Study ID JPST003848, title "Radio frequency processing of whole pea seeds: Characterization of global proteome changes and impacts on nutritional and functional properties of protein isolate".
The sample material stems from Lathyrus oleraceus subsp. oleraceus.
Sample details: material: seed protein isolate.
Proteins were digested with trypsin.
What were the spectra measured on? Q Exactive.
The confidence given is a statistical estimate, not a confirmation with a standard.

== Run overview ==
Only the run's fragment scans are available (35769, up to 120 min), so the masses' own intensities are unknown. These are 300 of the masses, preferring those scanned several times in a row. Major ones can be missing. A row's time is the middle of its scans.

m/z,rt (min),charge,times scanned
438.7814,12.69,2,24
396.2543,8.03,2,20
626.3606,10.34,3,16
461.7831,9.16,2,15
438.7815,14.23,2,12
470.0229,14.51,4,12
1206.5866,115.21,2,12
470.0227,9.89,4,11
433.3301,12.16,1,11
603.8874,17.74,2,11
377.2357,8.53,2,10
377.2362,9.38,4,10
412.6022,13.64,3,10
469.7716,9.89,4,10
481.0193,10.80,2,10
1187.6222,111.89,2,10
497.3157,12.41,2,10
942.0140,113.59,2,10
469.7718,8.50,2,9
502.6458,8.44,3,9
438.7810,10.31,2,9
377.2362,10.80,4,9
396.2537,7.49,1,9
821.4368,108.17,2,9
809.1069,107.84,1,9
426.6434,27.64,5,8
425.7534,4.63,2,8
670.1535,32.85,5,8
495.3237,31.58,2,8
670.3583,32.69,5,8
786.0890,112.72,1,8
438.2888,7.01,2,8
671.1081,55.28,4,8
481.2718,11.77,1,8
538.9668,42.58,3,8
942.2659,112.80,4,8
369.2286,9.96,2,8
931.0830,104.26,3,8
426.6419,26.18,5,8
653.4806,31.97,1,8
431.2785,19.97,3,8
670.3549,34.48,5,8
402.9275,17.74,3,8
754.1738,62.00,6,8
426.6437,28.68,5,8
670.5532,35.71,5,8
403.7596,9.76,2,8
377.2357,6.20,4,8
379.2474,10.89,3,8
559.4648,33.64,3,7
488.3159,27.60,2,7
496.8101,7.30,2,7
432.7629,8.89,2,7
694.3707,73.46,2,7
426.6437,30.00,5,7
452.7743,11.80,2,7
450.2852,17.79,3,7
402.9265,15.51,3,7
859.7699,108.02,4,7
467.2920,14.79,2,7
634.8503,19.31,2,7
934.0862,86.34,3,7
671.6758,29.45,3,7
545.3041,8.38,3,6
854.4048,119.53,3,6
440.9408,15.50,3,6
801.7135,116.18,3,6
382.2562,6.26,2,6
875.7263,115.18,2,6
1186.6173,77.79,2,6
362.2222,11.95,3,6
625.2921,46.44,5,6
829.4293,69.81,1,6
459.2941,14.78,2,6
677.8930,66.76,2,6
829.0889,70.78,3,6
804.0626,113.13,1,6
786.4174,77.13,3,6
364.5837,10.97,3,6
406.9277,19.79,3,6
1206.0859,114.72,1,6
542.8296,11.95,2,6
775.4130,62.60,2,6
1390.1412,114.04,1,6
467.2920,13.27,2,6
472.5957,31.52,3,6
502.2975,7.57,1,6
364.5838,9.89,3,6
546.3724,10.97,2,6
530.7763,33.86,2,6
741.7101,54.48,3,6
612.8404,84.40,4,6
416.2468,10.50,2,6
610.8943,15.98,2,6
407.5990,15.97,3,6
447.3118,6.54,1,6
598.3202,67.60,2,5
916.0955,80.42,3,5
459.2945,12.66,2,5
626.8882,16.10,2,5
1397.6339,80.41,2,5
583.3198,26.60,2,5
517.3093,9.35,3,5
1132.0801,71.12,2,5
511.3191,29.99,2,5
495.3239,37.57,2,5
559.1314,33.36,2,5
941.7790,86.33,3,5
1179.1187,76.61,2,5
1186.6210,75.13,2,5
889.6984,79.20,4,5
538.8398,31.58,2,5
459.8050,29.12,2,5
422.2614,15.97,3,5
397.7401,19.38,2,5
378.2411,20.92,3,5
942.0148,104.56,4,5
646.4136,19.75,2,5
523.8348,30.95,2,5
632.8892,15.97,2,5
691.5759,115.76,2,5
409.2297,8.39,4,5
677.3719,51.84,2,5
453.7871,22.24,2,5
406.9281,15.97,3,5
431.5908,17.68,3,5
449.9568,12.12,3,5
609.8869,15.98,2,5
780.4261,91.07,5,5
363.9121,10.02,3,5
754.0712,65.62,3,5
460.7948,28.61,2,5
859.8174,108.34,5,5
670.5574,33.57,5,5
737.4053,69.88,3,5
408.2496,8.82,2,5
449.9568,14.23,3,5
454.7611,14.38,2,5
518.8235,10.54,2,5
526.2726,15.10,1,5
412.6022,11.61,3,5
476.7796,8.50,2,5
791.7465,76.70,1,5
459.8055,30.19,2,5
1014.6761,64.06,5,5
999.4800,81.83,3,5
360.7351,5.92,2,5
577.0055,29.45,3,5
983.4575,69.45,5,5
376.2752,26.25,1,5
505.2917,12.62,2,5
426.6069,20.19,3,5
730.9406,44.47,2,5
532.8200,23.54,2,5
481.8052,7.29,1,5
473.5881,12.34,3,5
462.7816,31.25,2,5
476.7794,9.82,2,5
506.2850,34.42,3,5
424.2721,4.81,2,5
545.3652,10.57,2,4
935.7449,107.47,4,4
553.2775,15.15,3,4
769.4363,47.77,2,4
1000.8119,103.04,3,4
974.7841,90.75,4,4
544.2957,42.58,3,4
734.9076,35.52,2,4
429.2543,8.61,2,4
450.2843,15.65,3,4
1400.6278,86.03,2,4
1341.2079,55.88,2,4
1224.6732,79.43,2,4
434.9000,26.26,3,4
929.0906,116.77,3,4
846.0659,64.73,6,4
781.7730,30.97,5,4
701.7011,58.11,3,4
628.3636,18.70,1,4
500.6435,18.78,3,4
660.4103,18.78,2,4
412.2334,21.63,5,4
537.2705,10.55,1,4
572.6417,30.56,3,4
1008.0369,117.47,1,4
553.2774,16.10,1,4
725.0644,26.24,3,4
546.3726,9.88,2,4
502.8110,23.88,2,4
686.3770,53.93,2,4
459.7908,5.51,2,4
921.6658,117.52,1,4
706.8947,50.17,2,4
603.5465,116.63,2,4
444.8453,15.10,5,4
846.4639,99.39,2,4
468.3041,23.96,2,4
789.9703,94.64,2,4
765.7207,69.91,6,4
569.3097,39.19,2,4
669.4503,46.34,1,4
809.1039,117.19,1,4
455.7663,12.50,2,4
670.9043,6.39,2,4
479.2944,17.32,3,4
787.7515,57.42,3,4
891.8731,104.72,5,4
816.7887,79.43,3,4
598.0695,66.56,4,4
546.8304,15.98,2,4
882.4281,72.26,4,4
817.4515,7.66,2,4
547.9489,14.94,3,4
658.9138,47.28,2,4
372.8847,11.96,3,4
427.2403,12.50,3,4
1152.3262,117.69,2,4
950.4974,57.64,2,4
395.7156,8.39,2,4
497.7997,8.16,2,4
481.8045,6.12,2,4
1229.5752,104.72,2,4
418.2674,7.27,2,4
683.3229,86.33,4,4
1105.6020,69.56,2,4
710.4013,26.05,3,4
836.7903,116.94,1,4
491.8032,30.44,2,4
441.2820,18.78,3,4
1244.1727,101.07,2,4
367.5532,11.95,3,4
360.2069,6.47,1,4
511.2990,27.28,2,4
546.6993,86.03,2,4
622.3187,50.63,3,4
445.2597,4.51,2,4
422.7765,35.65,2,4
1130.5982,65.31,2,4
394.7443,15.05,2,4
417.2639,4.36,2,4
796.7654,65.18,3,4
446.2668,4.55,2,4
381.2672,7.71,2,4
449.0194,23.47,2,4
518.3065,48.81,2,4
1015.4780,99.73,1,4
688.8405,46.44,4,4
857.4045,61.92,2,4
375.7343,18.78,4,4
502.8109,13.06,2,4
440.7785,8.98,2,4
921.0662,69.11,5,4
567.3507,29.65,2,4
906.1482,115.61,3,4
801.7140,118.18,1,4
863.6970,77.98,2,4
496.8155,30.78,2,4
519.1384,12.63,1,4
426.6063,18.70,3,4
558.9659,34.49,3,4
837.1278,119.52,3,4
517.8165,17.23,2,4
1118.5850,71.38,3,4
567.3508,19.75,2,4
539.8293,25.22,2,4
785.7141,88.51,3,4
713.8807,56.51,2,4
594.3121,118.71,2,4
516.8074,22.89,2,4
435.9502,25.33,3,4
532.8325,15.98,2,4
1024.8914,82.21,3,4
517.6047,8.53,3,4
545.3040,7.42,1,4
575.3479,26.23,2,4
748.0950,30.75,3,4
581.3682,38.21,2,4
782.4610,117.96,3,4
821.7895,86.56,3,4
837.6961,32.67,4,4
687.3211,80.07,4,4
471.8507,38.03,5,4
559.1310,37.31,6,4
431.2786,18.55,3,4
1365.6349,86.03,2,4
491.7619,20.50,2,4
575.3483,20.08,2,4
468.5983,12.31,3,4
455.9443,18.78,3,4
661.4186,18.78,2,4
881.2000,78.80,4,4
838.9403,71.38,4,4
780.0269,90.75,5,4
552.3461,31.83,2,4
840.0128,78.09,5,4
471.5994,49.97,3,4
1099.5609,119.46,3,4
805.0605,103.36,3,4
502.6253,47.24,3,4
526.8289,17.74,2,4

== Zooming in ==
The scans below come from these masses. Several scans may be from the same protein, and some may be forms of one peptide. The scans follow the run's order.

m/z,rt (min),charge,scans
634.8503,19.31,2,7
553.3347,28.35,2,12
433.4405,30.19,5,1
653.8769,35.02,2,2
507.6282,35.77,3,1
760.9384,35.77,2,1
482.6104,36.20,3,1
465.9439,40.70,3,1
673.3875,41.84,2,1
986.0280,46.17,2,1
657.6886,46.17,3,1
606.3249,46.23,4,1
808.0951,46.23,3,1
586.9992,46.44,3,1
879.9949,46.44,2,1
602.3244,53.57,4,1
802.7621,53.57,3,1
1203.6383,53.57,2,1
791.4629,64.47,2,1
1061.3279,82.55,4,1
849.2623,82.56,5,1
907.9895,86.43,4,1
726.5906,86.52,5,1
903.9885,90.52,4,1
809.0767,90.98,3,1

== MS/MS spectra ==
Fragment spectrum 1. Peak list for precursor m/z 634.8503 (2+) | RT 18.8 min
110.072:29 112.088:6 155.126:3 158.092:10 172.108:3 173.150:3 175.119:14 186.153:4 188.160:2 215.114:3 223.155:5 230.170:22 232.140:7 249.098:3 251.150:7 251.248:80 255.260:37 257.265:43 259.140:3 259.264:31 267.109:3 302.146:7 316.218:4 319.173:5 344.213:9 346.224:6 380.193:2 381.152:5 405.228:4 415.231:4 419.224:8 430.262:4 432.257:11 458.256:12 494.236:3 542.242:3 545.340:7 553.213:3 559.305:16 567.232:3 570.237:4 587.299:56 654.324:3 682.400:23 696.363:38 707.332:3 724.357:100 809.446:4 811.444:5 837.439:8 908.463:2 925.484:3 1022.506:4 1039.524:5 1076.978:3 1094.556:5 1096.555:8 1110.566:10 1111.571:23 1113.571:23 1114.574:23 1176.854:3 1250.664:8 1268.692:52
Assignment: (tmt)-NNEHLLSGR
Probability: 99%
Peak labels: 724.357 b4, 587.299 b3, 1268.692 precursor, 696.363 a4, 110.072 imm(H), 682.400 y6, 230.170 whole tag, 559.305 a3, 175.119 y1, 458.256 b2, 432.257 y4, 158.092 y1-NH3, 344.213 b1, 419.224 b5^2, 837.439 b5, 545.340 y5, 251.150 internal HL, 232.140 y2, 302.146 y3-NH3, 112.088 imm(R-NH3), 319.173 y3, 811.444 y7, 381.152 internal NEH, 223.155 internal HL-CO, 809.446 a5, 316.218 a1, 415.231 y4-NH3, 430.262 a2, 494.236 internal NEHL, 249.098 internal EH-H2O, 267.109 internal EH, 215.114 y2-NH3, 925.484 y8, 707.332 b4-NH3, 908.463 y8-NH3, 380.193 internal EHL

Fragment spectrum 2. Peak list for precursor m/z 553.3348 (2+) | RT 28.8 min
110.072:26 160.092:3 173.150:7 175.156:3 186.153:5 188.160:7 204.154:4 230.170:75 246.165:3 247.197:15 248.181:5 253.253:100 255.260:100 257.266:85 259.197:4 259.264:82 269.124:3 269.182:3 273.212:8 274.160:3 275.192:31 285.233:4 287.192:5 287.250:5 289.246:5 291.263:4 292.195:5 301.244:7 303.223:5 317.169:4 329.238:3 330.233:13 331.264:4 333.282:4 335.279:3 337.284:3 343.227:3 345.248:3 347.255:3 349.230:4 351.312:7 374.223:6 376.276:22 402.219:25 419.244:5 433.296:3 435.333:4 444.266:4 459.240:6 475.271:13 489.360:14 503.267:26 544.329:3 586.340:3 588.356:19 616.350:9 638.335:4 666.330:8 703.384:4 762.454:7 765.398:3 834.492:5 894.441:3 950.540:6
Assignment: (tmt)-VDAAGSK(tmt)
Probability: 30%
Close rivals: another sequence or form, 70%
Peak labels: 230.170 whole tag, 376.276 y1, 301.244 a1, 444.266 b2, 586.340 b4, 329.238 b1, 544.329 precursor-H2O^2

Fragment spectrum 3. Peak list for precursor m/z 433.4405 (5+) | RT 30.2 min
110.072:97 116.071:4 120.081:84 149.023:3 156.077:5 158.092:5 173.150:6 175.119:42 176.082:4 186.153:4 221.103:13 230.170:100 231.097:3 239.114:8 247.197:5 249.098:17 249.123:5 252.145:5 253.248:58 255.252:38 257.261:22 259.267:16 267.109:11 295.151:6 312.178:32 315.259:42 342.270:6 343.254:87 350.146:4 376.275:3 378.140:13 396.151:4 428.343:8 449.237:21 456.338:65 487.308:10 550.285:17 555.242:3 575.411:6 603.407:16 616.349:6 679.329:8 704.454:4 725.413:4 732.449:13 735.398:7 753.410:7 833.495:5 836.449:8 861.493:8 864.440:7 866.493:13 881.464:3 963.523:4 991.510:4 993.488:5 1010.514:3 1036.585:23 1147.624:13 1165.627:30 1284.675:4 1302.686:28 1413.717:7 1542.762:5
Assignment: (tmt)-ILFEEHEK(tmt)ETHHR
Probability: 75%
Close rivals: another sequence or form, 25%
Peak labels: 230.170 whole tag, 110.072 imm(H), 343.254 b1, 120.081 imm(F), 456.338 b2, 315.259 a1, 175.119 y1, 312.178 y2, 1165.627 y7, 1302.686 y8, 1036.585 y6, 449.237 y3, 249.098 internal EH-H2O, 550.285 y4, 603.407 b3, 378.140 internal EEH-H2O, 221.103 internal TH-H2O, 1147.624 y7-H2O, 732.449 b4, 267.109 internal EH, 487.308 internal EK(tmt), 861.493 b5, 679.329 y5, 428.343 a2, 239.114 internal TH, 753.410 internal EHEK(tmt), 1413.717 y9-H2O, 616.349 internal EK(tmt)E, 295.151 y2-NH3, 575.411 a3, 1542.762 y10-H2O, 158.092 y1-NH3, 833.495 a5, 1284.675 y8-H2O, 725.413 internal K(tmt)ETH, 704.454 a4, 396.151 internal EEH, 231.097 internal ET

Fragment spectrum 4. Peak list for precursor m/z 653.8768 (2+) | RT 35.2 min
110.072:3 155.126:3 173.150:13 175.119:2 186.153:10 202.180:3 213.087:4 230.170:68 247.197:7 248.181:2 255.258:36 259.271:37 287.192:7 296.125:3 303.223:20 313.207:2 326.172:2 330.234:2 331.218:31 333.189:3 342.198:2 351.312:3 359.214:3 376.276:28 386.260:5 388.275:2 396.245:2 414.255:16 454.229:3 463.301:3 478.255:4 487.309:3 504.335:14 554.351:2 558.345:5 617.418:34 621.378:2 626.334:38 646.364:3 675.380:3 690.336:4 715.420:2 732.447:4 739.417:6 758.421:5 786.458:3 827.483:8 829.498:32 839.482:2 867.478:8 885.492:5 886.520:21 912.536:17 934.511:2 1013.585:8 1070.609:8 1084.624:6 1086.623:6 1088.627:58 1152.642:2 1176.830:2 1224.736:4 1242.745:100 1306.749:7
Assignment: (tmt)-TM(ox)PDLQK(tmt)
Probability: 99%
Peak labels: 230.170 whole tag, 626.334 b4-CH4SO, 617.418 y3, 829.498 y5, 331.218 b1, 376.276 y1, 303.223 a1, 912.536 y6-CH4SO, 414.255 b2-CH4SO, 504.335 y2, 867.478 b6-CH4SO, 1306.749 precursor, 739.417 b5-CH4SO, 732.447 y4, 690.336 b4, 478.255 b2, 487.309 y2-NH3, 454.229 internal PDLQ, 715.420 y4-NH3, 326.172 internal PDL

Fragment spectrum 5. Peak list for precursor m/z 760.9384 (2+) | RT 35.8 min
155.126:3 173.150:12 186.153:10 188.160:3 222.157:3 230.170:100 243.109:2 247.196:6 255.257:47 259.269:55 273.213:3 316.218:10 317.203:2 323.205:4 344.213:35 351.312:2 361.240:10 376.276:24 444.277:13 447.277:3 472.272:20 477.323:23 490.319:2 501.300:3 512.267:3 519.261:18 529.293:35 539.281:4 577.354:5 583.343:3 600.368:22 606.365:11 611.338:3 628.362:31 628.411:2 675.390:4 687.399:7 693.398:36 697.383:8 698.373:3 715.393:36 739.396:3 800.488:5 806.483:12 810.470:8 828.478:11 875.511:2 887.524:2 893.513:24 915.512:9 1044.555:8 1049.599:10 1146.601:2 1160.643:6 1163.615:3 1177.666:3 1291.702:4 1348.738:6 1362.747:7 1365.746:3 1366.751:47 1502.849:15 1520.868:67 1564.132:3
Assignment: (tmt)-NQGVSISETK(tmt)
Probability: 99%
Peak labels: 230.170 whole tag, 1520.868 precursor, 715.393 b5, 693.398 y4, 529.293 b3, 344.213 b1, 628.362 b4, 893.513 y6, 376.276 y1, 477.323 y2, 600.368 a4, 472.272 b2, 444.277 a2, 806.483 y5, 828.478 b6, 606.365 y3, 316.218 a1, 1049.599 y8, 915.512 b7, 697.383 b5-H2O, 810.470 b6-H2O, 1044.555 b8, 687.399 a5, 1160.643 y9-NH3, 800.488 a6, 675.390 y4-H2O, 512.267 b3-NH3, 698.373 b5-NH3, 501.300 a3, 1177.666 y9, 611.338 b4-NH3, 875.511 y6-H2O

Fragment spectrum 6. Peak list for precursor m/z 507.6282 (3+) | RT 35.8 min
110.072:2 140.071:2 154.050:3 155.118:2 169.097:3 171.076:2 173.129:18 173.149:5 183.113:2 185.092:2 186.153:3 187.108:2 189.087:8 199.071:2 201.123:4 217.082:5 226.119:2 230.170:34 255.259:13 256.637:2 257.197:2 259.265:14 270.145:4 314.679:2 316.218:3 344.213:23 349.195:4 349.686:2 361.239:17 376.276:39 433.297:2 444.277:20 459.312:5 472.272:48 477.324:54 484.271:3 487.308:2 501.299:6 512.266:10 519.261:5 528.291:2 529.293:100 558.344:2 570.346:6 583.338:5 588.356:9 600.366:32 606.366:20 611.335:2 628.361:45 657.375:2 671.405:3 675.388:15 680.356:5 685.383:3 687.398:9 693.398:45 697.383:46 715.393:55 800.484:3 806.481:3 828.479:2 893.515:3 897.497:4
Same neutral mass as scan 5, in a different charge state and at about the same time. The peaks in common include that scan's b5, b6, y1, y2, y3, y4, y5 and y6.
Assignment: (tmt)-NQGVSISETK(tmt)
Probability: 99%
Peak labels: 529.293 b3, 715.393 b5, 477.324 y2, 472.272 b2, 697.383 b5-H2O, 693.398 y4, 628.361 b4, 376.276 y1, 230.170 whole tag, 600.366 a4, 344.213 b1, 444.277 a2, 606.366 y3, 173.129 internal SI-CO, 675.388 y4-H2O, 512.266 b3-NH3, 687.398 a5, 588.356 y3-H2O, 189.087 internal SE-CO, 501.299 a3, 459.312 y2-H2O, 217.082 internal SE, 201.123 internal SI, 897.497 b7-H2O, 316.218 a1, 893.515 y6, 806.481 y5, 169.097 internal VS-H2O, 800.484 a6, 611.335 b4-NH3, 183.113 internal SI-H2O, 828.479 b6, 199.071 internal SE-H2O, 187.108 internal VS

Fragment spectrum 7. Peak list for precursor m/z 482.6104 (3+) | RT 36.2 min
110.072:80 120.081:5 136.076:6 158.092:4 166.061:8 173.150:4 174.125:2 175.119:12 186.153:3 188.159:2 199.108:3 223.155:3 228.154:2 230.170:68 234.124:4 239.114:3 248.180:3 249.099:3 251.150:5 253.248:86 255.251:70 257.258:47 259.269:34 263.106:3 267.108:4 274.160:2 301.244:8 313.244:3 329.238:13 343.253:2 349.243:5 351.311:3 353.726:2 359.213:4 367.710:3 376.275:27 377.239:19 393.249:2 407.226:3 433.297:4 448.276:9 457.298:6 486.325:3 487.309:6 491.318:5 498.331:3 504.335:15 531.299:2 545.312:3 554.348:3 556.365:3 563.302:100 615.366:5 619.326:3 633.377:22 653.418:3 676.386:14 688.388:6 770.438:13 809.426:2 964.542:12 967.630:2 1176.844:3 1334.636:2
Assignment: (tmt)-FADIHEQK(tmt)
Probability: 99%
Peak labels: 563.302 b3, 110.072 imm(H), 230.170 whole tag, 376.275 y1, 633.377 y3, 377.239 b1, 504.335 y2, 676.386 b4, 770.438 y4, 448.276 b2, 487.309 y2-NH3, 349.243 a1, 120.081 imm(F), 615.366 y3-H2O, 251.150 internal IH, 267.108 internal HE, 407.226 b5^2, 249.099 internal HE-H2O, 223.155 internal IH-CO, 239.114 internal HE-CO, 486.325 y2-H2O

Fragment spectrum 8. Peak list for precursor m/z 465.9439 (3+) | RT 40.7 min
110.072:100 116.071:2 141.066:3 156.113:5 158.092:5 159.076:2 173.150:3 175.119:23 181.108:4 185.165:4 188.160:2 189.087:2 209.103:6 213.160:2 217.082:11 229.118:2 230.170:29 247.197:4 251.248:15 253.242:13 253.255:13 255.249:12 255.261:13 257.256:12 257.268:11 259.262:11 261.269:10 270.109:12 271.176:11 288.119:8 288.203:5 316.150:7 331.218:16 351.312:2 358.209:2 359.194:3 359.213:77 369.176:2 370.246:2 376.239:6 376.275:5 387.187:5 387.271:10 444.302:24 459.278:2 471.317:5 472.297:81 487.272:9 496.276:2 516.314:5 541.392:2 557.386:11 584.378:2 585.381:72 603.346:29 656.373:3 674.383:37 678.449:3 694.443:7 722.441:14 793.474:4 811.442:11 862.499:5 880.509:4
Assignment: (tmt)-EILHASEVIR
Probability: 99%
Peak labels: 110.072 imm(H), 472.297 b2, 359.213 b1, 585.381 b3, 674.383 y6, 230.170 whole tag, 603.346 y5, 444.302 a2, 175.119 y1, 331.218 a1, 722.441 b4, 270.109 internal ASE-H2O, 217.082 internal SE, 557.386 a3, 811.442 y7, 271.176 y2-NH3, 387.271 y3, 288.119 internal ASE, 316.150 internal SEV, 694.443 a4, 209.103 internal HA, 387.187 internal ASEV, 516.314 y4, 158.092 y1-NH3, 862.499 b6-H2O, 288.203 y2, 185.165 internal VI-CO, 880.509 b6, 793.474 b5, 181.108 internal HA-CO, 656.373 y6-H2O, 141.066 internal AS-H2O, 213.160 internal VI, 370.246 y3-NH3, 189.087 internal SE-CO, 496.276 b7-H2O^2, 229.118 internal EV, 159.076 internal AS

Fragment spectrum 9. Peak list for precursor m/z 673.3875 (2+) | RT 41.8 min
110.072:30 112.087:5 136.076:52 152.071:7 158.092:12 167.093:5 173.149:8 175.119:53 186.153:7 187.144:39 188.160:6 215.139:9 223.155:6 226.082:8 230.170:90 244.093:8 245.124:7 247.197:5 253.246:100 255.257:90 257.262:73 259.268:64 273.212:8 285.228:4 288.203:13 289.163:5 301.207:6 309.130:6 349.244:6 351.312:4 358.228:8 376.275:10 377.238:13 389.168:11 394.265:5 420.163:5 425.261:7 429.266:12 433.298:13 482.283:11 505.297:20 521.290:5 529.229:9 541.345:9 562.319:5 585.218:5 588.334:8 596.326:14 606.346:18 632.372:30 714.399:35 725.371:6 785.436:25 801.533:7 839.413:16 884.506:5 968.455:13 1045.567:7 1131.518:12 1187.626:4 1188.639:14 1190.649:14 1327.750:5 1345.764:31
Assignment: (tmt)-AGALGDAVTVSR
Probability: 99%
Peak labels: 230.170 whole tag, 175.119 y1, 714.399 b6, 1345.764 precursor, 632.372 y6, 785.436 b7, 429.266 b3, 158.092 y1-NH3, 273.212 a1, 358.228 b2, 245.124 y2-NH3, 1045.567 y11, 301.207 b1, 112.087 imm(R-NH3), 884.506 b8

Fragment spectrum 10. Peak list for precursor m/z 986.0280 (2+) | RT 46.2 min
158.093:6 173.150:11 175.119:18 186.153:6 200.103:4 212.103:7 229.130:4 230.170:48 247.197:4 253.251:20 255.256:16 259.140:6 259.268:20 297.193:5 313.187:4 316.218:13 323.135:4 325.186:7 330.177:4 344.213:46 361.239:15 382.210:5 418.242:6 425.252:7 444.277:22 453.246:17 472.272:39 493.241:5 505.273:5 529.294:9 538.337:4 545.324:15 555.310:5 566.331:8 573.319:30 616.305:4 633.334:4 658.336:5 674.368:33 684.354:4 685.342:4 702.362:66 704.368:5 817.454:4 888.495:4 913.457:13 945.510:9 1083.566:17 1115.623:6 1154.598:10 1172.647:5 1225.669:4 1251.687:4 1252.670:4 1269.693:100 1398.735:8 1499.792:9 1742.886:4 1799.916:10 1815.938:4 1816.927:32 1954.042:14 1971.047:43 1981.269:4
Assignment: (tmt)-NQTEPGGLGAIAQSAATR
Probability: 99%
Peak labels: 1269.693 y14, 702.362 b4, 230.170 whole tag, 344.213 b1, 1971.047 precursor, 472.272 b2, 674.368 a4, 573.319 b3, 444.277 a2, 175.119 y1, 453.246 internal PGGLGA, 1083.566 b9, 545.324 a3, 913.457 b7, 316.218 a1, 1154.598 b10, 1499.792 y16, 945.510 y10, 1398.735 y15, 212.103 internal PGG, 325.186 internal PGGL, 259.140 y2-NH3, 1115.623 y12, 158.093 y1-NH3, 418.242 y4, 704.368 y7, 555.310 b3-H2O, 505.273 y5, 382.210 internal PGGLG, 1172.647 y13, 633.334 y6, 817.454 y8, 684.354 b4-H2O, 685.342 b4-NH3, 313.187 internal IAQ, 1251.687 y14-H2O, 330.177 y3-NH3, 1252.670 y14-NH3, 616.305 y6-NH3, 200.103 internal AQ, 888.495 y9

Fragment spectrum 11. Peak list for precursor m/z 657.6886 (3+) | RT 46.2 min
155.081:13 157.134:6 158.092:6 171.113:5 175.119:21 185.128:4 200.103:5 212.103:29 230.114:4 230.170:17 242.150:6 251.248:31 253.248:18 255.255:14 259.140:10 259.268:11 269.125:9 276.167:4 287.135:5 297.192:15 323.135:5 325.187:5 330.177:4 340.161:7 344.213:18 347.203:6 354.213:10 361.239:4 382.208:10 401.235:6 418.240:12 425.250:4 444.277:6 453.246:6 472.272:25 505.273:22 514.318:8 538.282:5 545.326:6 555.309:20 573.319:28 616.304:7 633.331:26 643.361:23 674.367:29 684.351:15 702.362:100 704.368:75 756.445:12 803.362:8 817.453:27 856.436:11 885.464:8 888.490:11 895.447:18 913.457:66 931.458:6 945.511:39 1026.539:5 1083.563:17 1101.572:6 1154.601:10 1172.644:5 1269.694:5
The same neutral mass as scan 10, at another charge and at about the same time. Recurring here: scan 10's y5, y6, y7, y8, y9, y10, y13 and y14.
Assignment: (tmt)-NQTEPGGLGAIAQSAATR
Probability: 99%
Peak labels: 702.362 b4, 704.368 y7, 913.457 b7, 945.511 y10, 212.103 internal PGG, 674.367 a4, 573.319 b3, 817.453 y8, 633.331 y6, 472.272 b2, 505.273 y5, 175.119 y1, 555.309 b3-H2O, 344.213 b1, 895.447 b7-H2O, 1083.563 b9, 230.170 whole tag, 684.351 b4-H2O, 155.081 internal PG, 418.240 y4, 888.490 y9, 856.436 b6, 1154.601 b10, 382.208 internal PGGLG, 259.140 y2-NH3, 269.125 internal AQS-H2O, 885.464 a7, 616.304 y6-NH3, 444.277 a2, 545.326 a3, 242.150 internal LGA, 347.203 y3, 158.092 y1-NH3, 157.134 internal AI-CO, 453.246 internal PGGLGA, 171.113 internal GL, 200.103 internal AQ, 1172.644 y13, 1026.539 b8, 287.135 internal AQS, 325.187 internal PGGL, 1269.694 y14, 330.177 y3-NH3, 276.167 y2, 185.128 internal AI, 230.114 internal QT

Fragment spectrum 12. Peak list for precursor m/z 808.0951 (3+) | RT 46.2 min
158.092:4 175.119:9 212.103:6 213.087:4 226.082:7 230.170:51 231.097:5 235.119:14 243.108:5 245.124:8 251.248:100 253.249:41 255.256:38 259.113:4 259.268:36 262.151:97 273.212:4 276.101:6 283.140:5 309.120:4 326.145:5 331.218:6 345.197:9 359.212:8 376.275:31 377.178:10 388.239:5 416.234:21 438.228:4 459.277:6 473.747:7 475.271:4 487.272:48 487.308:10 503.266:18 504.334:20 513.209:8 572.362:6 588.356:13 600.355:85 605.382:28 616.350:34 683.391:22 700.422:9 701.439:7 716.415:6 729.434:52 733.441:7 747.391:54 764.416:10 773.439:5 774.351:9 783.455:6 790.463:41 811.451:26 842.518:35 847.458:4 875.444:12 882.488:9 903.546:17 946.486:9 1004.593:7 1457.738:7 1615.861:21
Assignment: (tmt)-DAALM(ox)QATENQTLGQTQK(tmt)
Probability: 99%
Peak labels: 600.355 b4, 747.391 b5, 230.170 whole tag, 487.272 b3, 790.463 y5, 376.275 y1, 605.382 y3, 811.451 b6-CH4SO, 683.391 b5-CH4SO, 416.234 b2, 504.334 y2, 903.546 y6, 588.356 y3-NH3, 875.444 b6, 487.308 y2-NH3, 946.486 b7, 882.488 b7-CH4SO, 345.197 b1, 1004.593 y7, 733.441 y4, 716.415 y4-NH3, 459.277 a3, 572.362 a4, 773.439 y5-NH3, 388.239 a2, 847.458 a6

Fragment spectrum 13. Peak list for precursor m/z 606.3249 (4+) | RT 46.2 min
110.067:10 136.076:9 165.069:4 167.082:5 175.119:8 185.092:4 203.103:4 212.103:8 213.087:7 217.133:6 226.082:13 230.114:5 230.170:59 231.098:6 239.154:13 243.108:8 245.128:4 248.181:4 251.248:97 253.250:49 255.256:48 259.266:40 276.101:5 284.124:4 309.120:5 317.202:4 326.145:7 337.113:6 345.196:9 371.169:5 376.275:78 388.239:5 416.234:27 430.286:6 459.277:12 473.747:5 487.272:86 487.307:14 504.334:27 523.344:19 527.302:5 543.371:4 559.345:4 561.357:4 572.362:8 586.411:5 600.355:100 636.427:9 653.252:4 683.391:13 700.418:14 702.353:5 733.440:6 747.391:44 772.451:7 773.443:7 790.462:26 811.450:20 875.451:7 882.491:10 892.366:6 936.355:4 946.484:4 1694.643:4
Same neutral mass as scan 12, at another charge and at about the same time. Recurring here: that scan's b4, b5, b6, b7, y1, y2, y4 and y5.
Assignment: (tmt)-DAALM(ox)QATENQTLGQTQK(tmt)
Probability: 99%
Peak labels: 600.355 b4, 487.272 b3, 376.275 y1, 230.170 whole tag, 747.391 b5, 416.234 b2, 504.334 y2, 790.462 y5, 811.450 b6-CH4SO, 487.307 y2-NH3, 683.391 b5-CH4SO, 459.277 a3, 882.491 b7-CH4SO, 345.196 b1, 212.103 internal QT-H2O, 243.108 internal NQ, 572.362 a4, 213.087 internal TE-H2O, 875.451 b6, 773.443 y5-NH3, 772.451 y5-H2O, 733.440 y4, 231.098 internal TE, 388.239 a2, 276.101 internal M(ox)Q, 230.114 internal QT, 317.202 a1, 203.103 internal TE-CO, 946.484 b7

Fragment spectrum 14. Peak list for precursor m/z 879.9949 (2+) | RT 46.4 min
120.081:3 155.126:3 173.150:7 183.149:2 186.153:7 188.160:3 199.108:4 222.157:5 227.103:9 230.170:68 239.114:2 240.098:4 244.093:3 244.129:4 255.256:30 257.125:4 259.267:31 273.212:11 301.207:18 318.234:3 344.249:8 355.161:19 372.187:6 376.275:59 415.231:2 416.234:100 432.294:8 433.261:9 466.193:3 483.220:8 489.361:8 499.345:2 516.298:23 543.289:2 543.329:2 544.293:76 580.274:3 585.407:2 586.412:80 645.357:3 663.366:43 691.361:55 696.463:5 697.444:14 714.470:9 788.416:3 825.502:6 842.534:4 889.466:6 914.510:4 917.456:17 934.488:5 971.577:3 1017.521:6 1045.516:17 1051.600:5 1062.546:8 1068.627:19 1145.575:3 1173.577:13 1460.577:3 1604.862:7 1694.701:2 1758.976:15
Assignment: (tmt)-ADQFPEQQPIK(tmt)
Probability: 99%
Peak labels: 416.234 b2, 586.412 y3, 544.293 b3, 230.170 whole tag, 376.275 y1, 691.361 b4, 663.366 a4, 516.298 a3, 1068.627 y7, 355.161 internal PEQ, 301.207 b1, 917.456 b6, 1045.516 b7, 1758.976 precursor, 697.444 y4-NH3, 1173.577 b8, 273.212 a1, 227.103 internal PE, 714.470 y4, 489.361 y2, 483.220 internal PEQQ, 889.466 a6, 1017.521 a7, 825.502 y5-NH3, 696.463 y4-H2O, 1051.600 y7-NH3, 199.108 internal PE-CO, 257.125 internal QQ, 842.534 y5, 788.416 b5, 580.274 internal PEQQP, 971.577 y6, 1145.575 a8, 244.093 internal DQ, 120.081 imm(F)

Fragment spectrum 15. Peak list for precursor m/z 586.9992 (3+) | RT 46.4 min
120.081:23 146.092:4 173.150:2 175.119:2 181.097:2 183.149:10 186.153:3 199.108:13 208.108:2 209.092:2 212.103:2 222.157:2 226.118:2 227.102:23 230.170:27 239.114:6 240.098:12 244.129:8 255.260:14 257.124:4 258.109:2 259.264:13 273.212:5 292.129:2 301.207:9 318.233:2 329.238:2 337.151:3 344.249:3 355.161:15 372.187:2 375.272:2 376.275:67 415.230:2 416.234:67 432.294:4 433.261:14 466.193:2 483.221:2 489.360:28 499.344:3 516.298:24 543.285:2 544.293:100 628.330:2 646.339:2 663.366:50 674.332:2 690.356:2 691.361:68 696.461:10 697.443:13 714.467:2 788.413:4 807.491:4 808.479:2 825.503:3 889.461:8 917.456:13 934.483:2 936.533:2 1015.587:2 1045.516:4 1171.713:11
Same neutral mass as scan 14, at another charge and at about the same time. The peaks in common include scan 14's b3, b4, b5, b6, b7, y1, y2 and y4.
Assignment: (tmt)-ADQFPEQQPIK(tmt)
Probability: 99%
Peak labels: 544.293 b3, 691.361 b4, 416.234 b2, 376.275 y1, 663.366 a4, 489.360 y2, 230.170 whole tag, 516.298 a3, 120.081 imm(F), 227.102 internal PE, 355.161 internal PEQ, 917.456 b6, 697.443 y4-NH3, 199.108 internal PE-CO, 240.098 internal EQ-H2O, 696.461 y4-H2O, 301.207 b1, 889.461 a6, 273.212 a1, 788.413 b5, 1045.516 b7, 257.124 internal QQ, 337.151 internal PEQ-H2O, 825.503 y5-NH3, 674.332 b4-NH3, 209.092 internal PE-H2O, 483.221 internal PEQQ, 714.467 y4, 258.109 internal EQ, 226.118 internal QP

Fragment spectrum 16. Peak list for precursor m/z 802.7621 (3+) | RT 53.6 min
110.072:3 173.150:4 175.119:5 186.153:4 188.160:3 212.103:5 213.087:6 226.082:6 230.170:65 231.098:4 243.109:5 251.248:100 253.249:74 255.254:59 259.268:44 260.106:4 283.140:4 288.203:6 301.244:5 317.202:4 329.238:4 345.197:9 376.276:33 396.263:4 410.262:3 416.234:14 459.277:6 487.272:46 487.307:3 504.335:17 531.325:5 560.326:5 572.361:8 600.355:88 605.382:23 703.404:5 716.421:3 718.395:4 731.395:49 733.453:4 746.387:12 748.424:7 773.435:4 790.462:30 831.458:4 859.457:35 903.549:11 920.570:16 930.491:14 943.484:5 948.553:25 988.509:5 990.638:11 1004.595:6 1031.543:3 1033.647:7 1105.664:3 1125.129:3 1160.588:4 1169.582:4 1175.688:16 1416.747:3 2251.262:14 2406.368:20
Relative to scan 12, this peptide measures about 16.00 Da lighter. The peaks in common include that scan's b3, b4, y1, y2, y3, y5, y6 and y7. Moved by the same mass: that scan's b5 to 731.395, b6 to 859.457, b7 to 930.491.
Assignment: (tmt)-DAALMQATENQTLGQTQK(tmt)
Probability: 99%
Peak labels: 600.355 b4, 230.170 whole tag, 731.395 b5, 487.272 b3, 859.457 b6, 376.276 y1, 790.462 y5, 605.382 y3, 504.335 y2, 930.491 b7, 416.234 b2, 903.549 y6, 345.197 b1, 572.361 a4, 213.087 internal TE-H2O, 1004.595 y7, 459.277 a3, 243.109 internal NQ, 703.404 a5, 773.435 y5-NH3, 260.106 internal MQ, 831.458 a6, 231.098 internal TE, 317.202 a1, 1160.588 b9, 487.307 y2-NH3, 1031.543 b8, 716.421 y4-NH3

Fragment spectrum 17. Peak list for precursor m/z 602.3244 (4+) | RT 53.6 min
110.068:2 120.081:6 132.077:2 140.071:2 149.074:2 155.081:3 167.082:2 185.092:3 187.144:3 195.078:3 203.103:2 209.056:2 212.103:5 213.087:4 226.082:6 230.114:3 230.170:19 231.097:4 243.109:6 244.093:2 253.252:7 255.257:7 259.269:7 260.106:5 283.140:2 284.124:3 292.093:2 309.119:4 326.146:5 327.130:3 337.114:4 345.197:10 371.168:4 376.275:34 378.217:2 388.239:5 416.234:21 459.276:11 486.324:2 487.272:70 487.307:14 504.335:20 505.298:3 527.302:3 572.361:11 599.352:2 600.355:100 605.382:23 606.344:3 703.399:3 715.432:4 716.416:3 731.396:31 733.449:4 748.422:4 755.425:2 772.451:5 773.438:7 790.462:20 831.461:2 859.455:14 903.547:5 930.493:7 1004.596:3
Same neutral mass as scan 16, at another charge and at about the same time. Recurring here: that scan's b6, b7, y1, y2, y3, y5, y6 and y7.
Assignment: (tmt)-DAALMQATENQTLGQTQK(tmt)
Probability: 99%
Peak labels: 600.355 b4, 487.272 b3, 376.275 y1, 731.396 b5, 605.382 y3, 416.234 b2, 504.335 y2, 790.462 y5, 230.170 whole tag, 487.307 y2-NH3, 859.455 b6, 572.361 a4, 459.276 a3, 345.197 b1, 773.438 y5-NH3, 930.493 b7, 226.082 internal EN-H2O, 243.109 internal NQ, 388.239 a2, 903.547 y6, 212.103 internal QT-H2O, 772.451 y5-H2O, 260.106 internal MQ, 213.087 internal TE-H2O, 231.097 internal TE, 715.432 y4-H2O, 1004.596 y7, 230.114 internal QT, 703.399 a5, 716.416 y4-NH3, 203.103 internal TE-CO, 486.324 y2-H2O, 244.093 internal EN, 831.461 a6

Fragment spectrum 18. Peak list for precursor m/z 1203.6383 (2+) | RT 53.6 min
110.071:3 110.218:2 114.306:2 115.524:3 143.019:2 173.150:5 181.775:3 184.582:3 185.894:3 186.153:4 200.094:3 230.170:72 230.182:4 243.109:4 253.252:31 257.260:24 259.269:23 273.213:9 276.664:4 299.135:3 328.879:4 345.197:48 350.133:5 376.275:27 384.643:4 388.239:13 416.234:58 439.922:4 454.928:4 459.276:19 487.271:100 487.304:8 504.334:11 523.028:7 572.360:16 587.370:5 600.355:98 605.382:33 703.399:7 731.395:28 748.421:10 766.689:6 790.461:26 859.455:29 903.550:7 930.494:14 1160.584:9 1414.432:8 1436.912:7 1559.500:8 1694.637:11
Same neutral mass as scan 16, in a different charge state and at about the same time. Recurring here: that scan's b6, b7, b9, y1, y2, y3, y5 and y6.
Assignment: (tmt)-DAALMQATENQTLGQTQK(tmt)
Probability: 99%
Peak labels: 487.271 b3, 600.355 b4, 230.170 whole tag, 416.234 b2, 345.197 b1, 605.382 y3, 859.455 b6, 731.395 b5, 376.275 y1, 790.461 y5, 459.276 a3, 572.360 a4, 930.494 b7, 388.239 a2, 504.334 y2, 1160.584 b9, 487.304 y2-NH3, 903.550 y6, 703.399 a5, 587.370 y3-H2O, 243.109 internal NQ

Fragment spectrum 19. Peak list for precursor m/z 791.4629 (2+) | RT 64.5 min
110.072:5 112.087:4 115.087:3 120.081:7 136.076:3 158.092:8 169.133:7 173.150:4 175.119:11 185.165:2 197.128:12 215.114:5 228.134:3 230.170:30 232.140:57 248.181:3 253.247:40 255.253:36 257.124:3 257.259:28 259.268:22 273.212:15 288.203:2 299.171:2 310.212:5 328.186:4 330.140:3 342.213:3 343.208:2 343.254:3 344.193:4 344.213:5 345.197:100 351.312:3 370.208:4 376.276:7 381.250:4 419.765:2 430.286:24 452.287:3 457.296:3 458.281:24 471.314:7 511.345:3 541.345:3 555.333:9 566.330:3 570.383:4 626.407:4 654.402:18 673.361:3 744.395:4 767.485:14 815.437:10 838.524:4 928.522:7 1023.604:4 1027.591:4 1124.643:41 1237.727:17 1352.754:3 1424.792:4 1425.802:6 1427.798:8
Assignment: (tmt)-DIPVIAAGGIVDGR
Probability: 99%
Peak labels: 345.197 b1, 232.140 y2, 1124.643 y12, 230.170 whole tag, 430.286 a2, 458.281 b2, 654.402 b4, 1237.727 y13, 767.485 b5, 197.128 internal PV, 175.119 y1, 815.437 y9, 555.333 b3, 158.092 y1-NH3, 928.522 y10, 169.133 internal PV-CO, 215.114 y2-NH3, 310.212 internal IPV, 112.087 imm(R-NH3), 838.524 b6, 1023.604 b9, 744.395 y8, 381.250 internal PVIA, 328.186 internal IVD, 626.407 a4, 1027.591 y11, 330.140 y3-NH3, 228.134 internal GGI, 673.361 y7, 452.287 internal PVIAA, 257.124 internal AAGG, 299.171 internal AGGI

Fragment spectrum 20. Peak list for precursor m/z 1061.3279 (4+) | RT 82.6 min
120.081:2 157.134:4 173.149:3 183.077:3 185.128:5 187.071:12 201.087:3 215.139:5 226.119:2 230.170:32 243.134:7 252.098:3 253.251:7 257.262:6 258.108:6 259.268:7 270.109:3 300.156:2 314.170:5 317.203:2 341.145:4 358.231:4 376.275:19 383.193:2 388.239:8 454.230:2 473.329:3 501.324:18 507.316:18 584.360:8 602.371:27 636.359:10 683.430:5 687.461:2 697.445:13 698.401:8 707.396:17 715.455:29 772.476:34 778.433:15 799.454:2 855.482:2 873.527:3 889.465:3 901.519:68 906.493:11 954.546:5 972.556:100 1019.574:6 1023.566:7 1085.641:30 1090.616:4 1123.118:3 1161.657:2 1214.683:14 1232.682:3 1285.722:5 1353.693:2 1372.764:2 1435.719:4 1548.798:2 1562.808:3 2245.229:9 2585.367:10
Assignment: (tmt)-SAITIGEALEASALTPAGDK(tmt)PLDQSDAAAIQAAEMK(tmt)
Probability: 99%
Peak labels: 972.556 b8, 901.519 b7, 772.476 b6, 230.170 whole tag, 1085.641 b9, 715.455 b5, 602.371 b4, 376.275 y1, 501.324 b3, 507.316 y2, 707.396 y4, 778.433 y5, 1214.683 b10, 697.445 b5-H2O, 187.071 internal GE, 906.493 y6, 2585.367 y21, 636.359 y3, 2245.229 y17, 584.360 b4-H2O, 698.401 internal PAGDK(tmt), 388.239 b2, 243.134 internal LE, 258.108 internal GEA, 1019.574 y7, 215.139 internal IT, 1285.722 b11, 683.430 internal DK(tmt)PL, 185.128 internal AI, 314.170 internal EAL, 954.546 b8-H2O, 341.145 internal PAGD, 1090.616 y8, 157.134 internal AI-CO, 1123.118 y17^2, 1232.682 y10, 873.527 a7, 889.465 y6-NH3, 183.077 internal EA-H2O, 201.087 internal EA, 473.329 a3, 1562.808 y13, 1161.657 y9, 317.203 b1, 1372.764 b12, 454.230 internal PLDQ, 687.461 a5, 300.156 internal IGE, 226.119 internal PAG

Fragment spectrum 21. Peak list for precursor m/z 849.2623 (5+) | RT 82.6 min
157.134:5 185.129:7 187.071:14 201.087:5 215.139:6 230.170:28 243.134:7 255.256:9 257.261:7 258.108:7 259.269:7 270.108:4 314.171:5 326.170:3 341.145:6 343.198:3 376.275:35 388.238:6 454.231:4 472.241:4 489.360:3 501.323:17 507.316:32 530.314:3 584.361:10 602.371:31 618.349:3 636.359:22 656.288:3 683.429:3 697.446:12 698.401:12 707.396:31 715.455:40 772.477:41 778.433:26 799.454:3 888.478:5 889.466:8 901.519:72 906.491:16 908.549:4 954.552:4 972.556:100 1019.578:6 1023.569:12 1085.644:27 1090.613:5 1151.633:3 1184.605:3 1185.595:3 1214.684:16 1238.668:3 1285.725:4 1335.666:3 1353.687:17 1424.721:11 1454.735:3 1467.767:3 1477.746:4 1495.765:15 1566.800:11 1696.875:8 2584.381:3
Same neutral mass as scan 20, in a different charge state and at about the same time. The peaks in common include that scan's y1, y2, y3, y4, y5, y6, y7 and y8.
Assignment: (tmt)-SAITIGEALEASALTPAGDK(tmt)PLDQSDAAAIQAAEMK(tmt)
Probability: 99%
Peak labels: 972.556 b8, 901.519 b7, 772.477 b6, 715.455 b5, 376.275 y1, 507.316 y2, 602.371 b4, 707.396 y4, 230.170 whole tag, 1085.644 b9, 778.433 y5, 636.359 y3, 501.323 b3, 906.491 y6, 1214.684 b10, 187.071 internal GE, 697.446 b5-H2O, 698.401 internal PAGDK(tmt), 584.361 b4-H2O, 889.466 y6-NH3, 185.129 internal AI, 243.134 internal LE, 258.108 internal GEA, 1019.578 y7, 341.145 internal PAGD, 215.139 internal IT, 388.238 b2, 888.478 y6-H2O, 1090.613 y8, 157.134 internal AI-CO, 201.087 internal EA, 314.171 internal EAL, 954.552 b8-H2O, 1285.725 b11, 454.231 internal PLDQ, 656.288 internal PLDQSD, 683.429 internal DK(tmt)PL, 343.198 internal ASAL, 618.349 y3-H2O, 326.170 internal PLD, 530.314 internal GDK(tmt)

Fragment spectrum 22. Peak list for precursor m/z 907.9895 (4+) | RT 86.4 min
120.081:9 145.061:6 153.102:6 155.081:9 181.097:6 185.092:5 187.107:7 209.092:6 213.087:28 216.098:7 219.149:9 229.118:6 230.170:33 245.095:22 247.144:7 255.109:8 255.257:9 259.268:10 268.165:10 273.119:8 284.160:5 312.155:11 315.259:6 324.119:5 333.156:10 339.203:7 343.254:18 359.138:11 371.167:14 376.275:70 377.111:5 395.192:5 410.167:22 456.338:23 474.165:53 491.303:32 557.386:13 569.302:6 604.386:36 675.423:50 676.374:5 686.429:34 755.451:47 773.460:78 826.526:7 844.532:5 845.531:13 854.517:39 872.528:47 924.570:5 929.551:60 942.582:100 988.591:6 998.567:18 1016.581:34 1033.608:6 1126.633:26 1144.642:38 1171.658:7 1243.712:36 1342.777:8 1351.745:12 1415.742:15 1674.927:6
Assignment: (tmt)-LITESVGSQVVGQFVEPDVPM(ox)NDPGLALDK(tmt)
Probability: 99%
Peak labels: 942.582 y7, 773.460 b5, 376.275 y1, 929.551 b7, 474.165 internal PM(ox)ND, 675.423 y4, 755.451 b5-H2O, 872.528 b6, 854.517 b6-H2O, 1144.642 b9, 604.386 y3, 1243.712 b10, 1016.581 b8, 686.429 b4, 230.170 whole tag, 491.303 y2, 213.087 internal PD, 1126.633 b9-H2O, 456.338 b2, 245.095 internal PM(ox), 998.567 b8-H2O, 343.254 b1, 1415.742 y11, 557.386 b3, 845.531 y6, 1351.745 y11-CH4SO, 312.155 internal PDV, 359.138 internal PM(ox)N, 268.165 internal PGL, 333.156 internal GQF, 155.081 internal PG, 219.149 internal FV-CO, 120.081 imm(F), 273.119 internal GSQ, 1342.777 b11, 255.109 internal GSQ-H2O, 187.107 internal SV, 339.203 internal PGLA, 216.098 internal SQ, 247.144 internal FV, 1171.658 y9, 1674.927 b14, 145.061 internal GS, 988.591 a8, 315.259 a1, 229.118 internal VE, 185.092 internal PD-CO, 377.111 internal M(ox)ND, 924.570 y7-H2O, 844.532 a6

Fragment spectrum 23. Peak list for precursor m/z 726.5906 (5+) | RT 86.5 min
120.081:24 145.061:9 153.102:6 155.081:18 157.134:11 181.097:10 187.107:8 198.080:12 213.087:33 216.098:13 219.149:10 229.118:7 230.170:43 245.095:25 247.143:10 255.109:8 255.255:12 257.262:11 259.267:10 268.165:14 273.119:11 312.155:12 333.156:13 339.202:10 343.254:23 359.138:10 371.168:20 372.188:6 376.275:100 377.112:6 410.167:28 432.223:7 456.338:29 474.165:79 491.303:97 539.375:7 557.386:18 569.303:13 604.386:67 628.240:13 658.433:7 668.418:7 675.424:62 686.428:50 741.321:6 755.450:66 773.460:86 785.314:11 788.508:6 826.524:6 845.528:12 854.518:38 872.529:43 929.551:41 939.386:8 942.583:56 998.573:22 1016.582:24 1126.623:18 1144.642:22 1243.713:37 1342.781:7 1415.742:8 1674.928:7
Same neutral mass as scan 22, in a different charge state and at about the same time. Shared peaks include scan 22's b14, y1, y2, y3, y4, y6, y7 and y11.
Assignment: (tmt)-LITESVGSQVVGQFVEPDVPM(ox)NDPGLALDK(tmt)
Probability: 99%
Peak labels: 376.275 y1, 491.303 y2, 773.460 b5, 474.165 internal PM(ox)ND, 604.386 y3, 755.450 b5-H2O, 675.424 y4, 942.583 y7, 686.428 b4, 230.170 whole tag, 872.529 b6, 929.551 b7, 854.518 b6-H2O, 1243.713 b10, 213.087 internal PD, 456.338 b2, 245.095 internal PM(ox), 1016.582 b8, 120.081 imm(F), 343.254 b1, 1144.642 b9, 998.573 b8-H2O, 1126.623 b9-H2O, 155.081 internal PG, 557.386 b3, 268.165 internal PGL, 216.098 internal SQ, 333.156 internal GQF, 628.240 internal PM(ox)NDPG, 845.528 y6, 312.155 internal PDV, 273.119 internal GSQ, 219.149 internal FV-CO, 359.138 internal PM(ox)N, 247.143 internal FV, 339.202 internal PGLA, 145.061 internal GS, 187.107 internal SV, 255.109 internal GSQ-H2O, 1415.742 y11, 1342.781 b11, 658.433 a4, 229.118 internal VE, 668.418 b4-H2O, 432.223 internal VGQF, 539.375 b3-H2O, 1674.928 b14, 788.508 y5, 377.112 internal M(ox)ND, 372.188 internal VGSQ

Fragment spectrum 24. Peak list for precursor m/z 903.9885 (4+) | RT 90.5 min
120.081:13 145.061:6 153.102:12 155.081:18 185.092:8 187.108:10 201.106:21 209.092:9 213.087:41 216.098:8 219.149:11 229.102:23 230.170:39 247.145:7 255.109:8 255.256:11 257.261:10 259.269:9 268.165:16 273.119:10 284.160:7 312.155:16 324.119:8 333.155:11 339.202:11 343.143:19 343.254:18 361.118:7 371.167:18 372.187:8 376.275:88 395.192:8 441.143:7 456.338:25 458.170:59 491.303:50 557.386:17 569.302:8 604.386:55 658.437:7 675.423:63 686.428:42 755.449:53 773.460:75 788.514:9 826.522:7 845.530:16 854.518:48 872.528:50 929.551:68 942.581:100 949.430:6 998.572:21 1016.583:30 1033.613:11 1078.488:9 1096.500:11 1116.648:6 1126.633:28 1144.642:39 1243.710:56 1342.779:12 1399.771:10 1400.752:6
Compared with scan 23, the neutral mass is about 15.99 Da lighter. Shared peaks include scan 23's b11, y1, y2, y3, y4, y5, y6 and y7.
Assignment: (tmt)-LITESVGSQVVGQFVEPDVPMNDPGLALDK(tmt)
Probability: 99%
Peak labels: 942.581 y7, 376.275 y1, 773.460 b5, 929.551 b7, 675.423 y4, 458.170 internal PMND, 1243.710 b10, 604.386 y3, 755.449 b5-H2O, 491.303 y2, 872.528 b6, 854.518 b6-H2O, 686.428 b4, 213.087 internal PD, 1144.642 b9, 230.170 whole tag, 1016.583 b8, 1126.633 b9-H2O, 456.338 b2, 229.102 internal PM, 201.106 internal PM-CO, 998.572 b8-H2O, 343.143 internal PMN, 343.254 b1, 155.081 internal PG, 557.386 b3, 312.155 internal PDV, 268.165 internal PGL, 845.530 y6, 120.081 imm(F), 1342.779 b11, 333.155 internal GQF, 339.202 internal PGLA, 219.149 internal FV-CO, 187.108 internal SV, 273.119 internal GSQ, 788.514 y5, 216.098 internal SQ, 255.109 internal GSQ-H2O, 185.092 internal PD-CO, 372.187 internal VGSQ, 361.118 internal MND, 658.437 a4, 247.145 internal FV, 1116.648 a9, 145.061 internal GS

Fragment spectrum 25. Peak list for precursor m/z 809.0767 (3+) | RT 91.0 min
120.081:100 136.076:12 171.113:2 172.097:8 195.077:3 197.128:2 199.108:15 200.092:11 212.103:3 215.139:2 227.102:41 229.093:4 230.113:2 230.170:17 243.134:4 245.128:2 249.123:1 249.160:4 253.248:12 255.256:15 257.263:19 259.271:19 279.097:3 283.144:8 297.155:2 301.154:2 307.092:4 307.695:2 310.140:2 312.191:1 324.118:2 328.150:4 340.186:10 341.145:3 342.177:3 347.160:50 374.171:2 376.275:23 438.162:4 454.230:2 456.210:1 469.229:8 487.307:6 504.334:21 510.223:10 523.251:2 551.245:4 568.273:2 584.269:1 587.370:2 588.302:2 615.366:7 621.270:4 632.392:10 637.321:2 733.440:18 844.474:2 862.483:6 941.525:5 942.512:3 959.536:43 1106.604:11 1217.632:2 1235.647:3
Assignment: no peptide assigned

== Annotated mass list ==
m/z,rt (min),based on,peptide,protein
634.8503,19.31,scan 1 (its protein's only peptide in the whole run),(tmt)-NNEHLLSGR,Defensin-2 (P81930) (rests on one peptide)
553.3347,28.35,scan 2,(tmt)-VDAAGSK(tmt) (only a guess),"Large ribosomal subunit protein eL22 (A0A9D4W9C9), if the peptide is right"
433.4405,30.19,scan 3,(tmt)-ILFEEHEK(tmt)ETHHR (uncertain),-
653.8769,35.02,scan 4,(tmt)-TM(ox)PDLQK(tmt),SMP domain-containing protein (A0A9D4W6B4)
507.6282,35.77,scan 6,(tmt)-NQGVSISETK(tmt),SMP domain-containing protein (A0A9D4W6B4)
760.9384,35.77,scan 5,(tmt)-NQGVSISETK(tmt),SMP domain-containing protein (A0A9D4W6B4)
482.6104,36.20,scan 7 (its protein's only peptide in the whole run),(tmt)-FADIHEQK(tmt),a variant or close relative of HECT-type E3 ubiquitin transferase (A0A9D4YBI5) (rests on one peptide)
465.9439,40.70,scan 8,(tmt)-EILHASEVIR,Uncharacterized protein (A0A9D5AJ26)
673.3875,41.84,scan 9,(tmt)-AGALGDAVTVSR,Large ribosomal subunit protein eL22 (A0A9D4W9C9)
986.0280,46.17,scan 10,(tmt)-NQTEPGGLGAIAQSAATR,SMP domain-containing protein (A0A9D4W6B4)
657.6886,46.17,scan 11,(tmt)-NQTEPGGLGAIAQSAATR,SMP domain-containing protein (A0A9D4W6B4)
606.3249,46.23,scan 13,(tmt)-DAALM(ox)QATENQTLGQTQK(tmt),SMP domain-containing protein (A0A9D4W6B4)
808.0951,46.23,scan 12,(tmt)-DAALM(ox)QATENQTLGQTQK(tmt),SMP domain-containing protein (A0A9D4W6B4)
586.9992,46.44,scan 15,(tmt)-ADQFPEQQPIK(tmt),SMP domain-containing protein (A0A9D4W6B4)
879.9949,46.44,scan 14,(tmt)-ADQFPEQQPIK(tmt),SMP domain-containing protein (A0A9D4W6B4)
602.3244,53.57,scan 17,(tmt)-DAALMQATENQTLGQTQK(tmt),SMP domain-containing protein (A0A9D4W6B4)
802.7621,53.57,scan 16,(tmt)-DAALMQATENQTLGQTQK(tmt),SMP domain-containing protein (A0A9D4W6B4)
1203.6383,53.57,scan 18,(tmt)-DAALMQATENQTLGQTQK(tmt),SMP domain-containing protein (A0A9D4W6B4)
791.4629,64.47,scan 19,(tmt)-DIPVIAAGGIVDGR,Uncharacterized protein (A0A9D5AJ26)
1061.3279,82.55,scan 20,(tmt)-SAITIGEALEASALTPAGDK(tmt)PLDQSDAAAIQAAEMK(tmt),SMP domain-containing protein (A0A9D4W6B4)
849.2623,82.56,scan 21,(tmt)-SAITIGEALEASALTPAGDK(tmt)PLDQSDAAAIQAAEMK(tmt),SMP domain-containing protein (A0A9D4W6B4)
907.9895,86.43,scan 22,(tmt)-LITESVGSQVVGQFVEPDVPM(ox)NDPGLALDK(tmt),SMP domain-containing protein (A0A9D4W6B4)
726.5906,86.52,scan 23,(tmt)-LITESVGSQVVGQFVEPDVPM(ox)NDPGLALDK(tmt),SMP domain-containing protein (A0A9D4W6B4)
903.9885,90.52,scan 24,(tmt)-LITESVGSQVVGQFVEPDVPMNDPGLALDK(tmt),SMP domain-containing protein (A0A9D4W6B4)
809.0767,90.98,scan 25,no label,-

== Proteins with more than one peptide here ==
- Scans 4, 5, 6, 10, 11, 12, 13, 14, 15, 16, 17, 18, 20, 21, 22, 23 and 24: 7 peptides of SMP domain-containing protein (KIW84_061670, A0A9D4W6B4). These scans cover residues 11-21, 41-58, 89-98, 104-169, 174-191 and 195-201 of its 265 residues.
- Scans 8 and 19: 2 peptides of Uncharacterized protein (KIW84_053655, A0A9D5AJ26). These scans cover residues 166-179 and 306-315 of its 330 residues.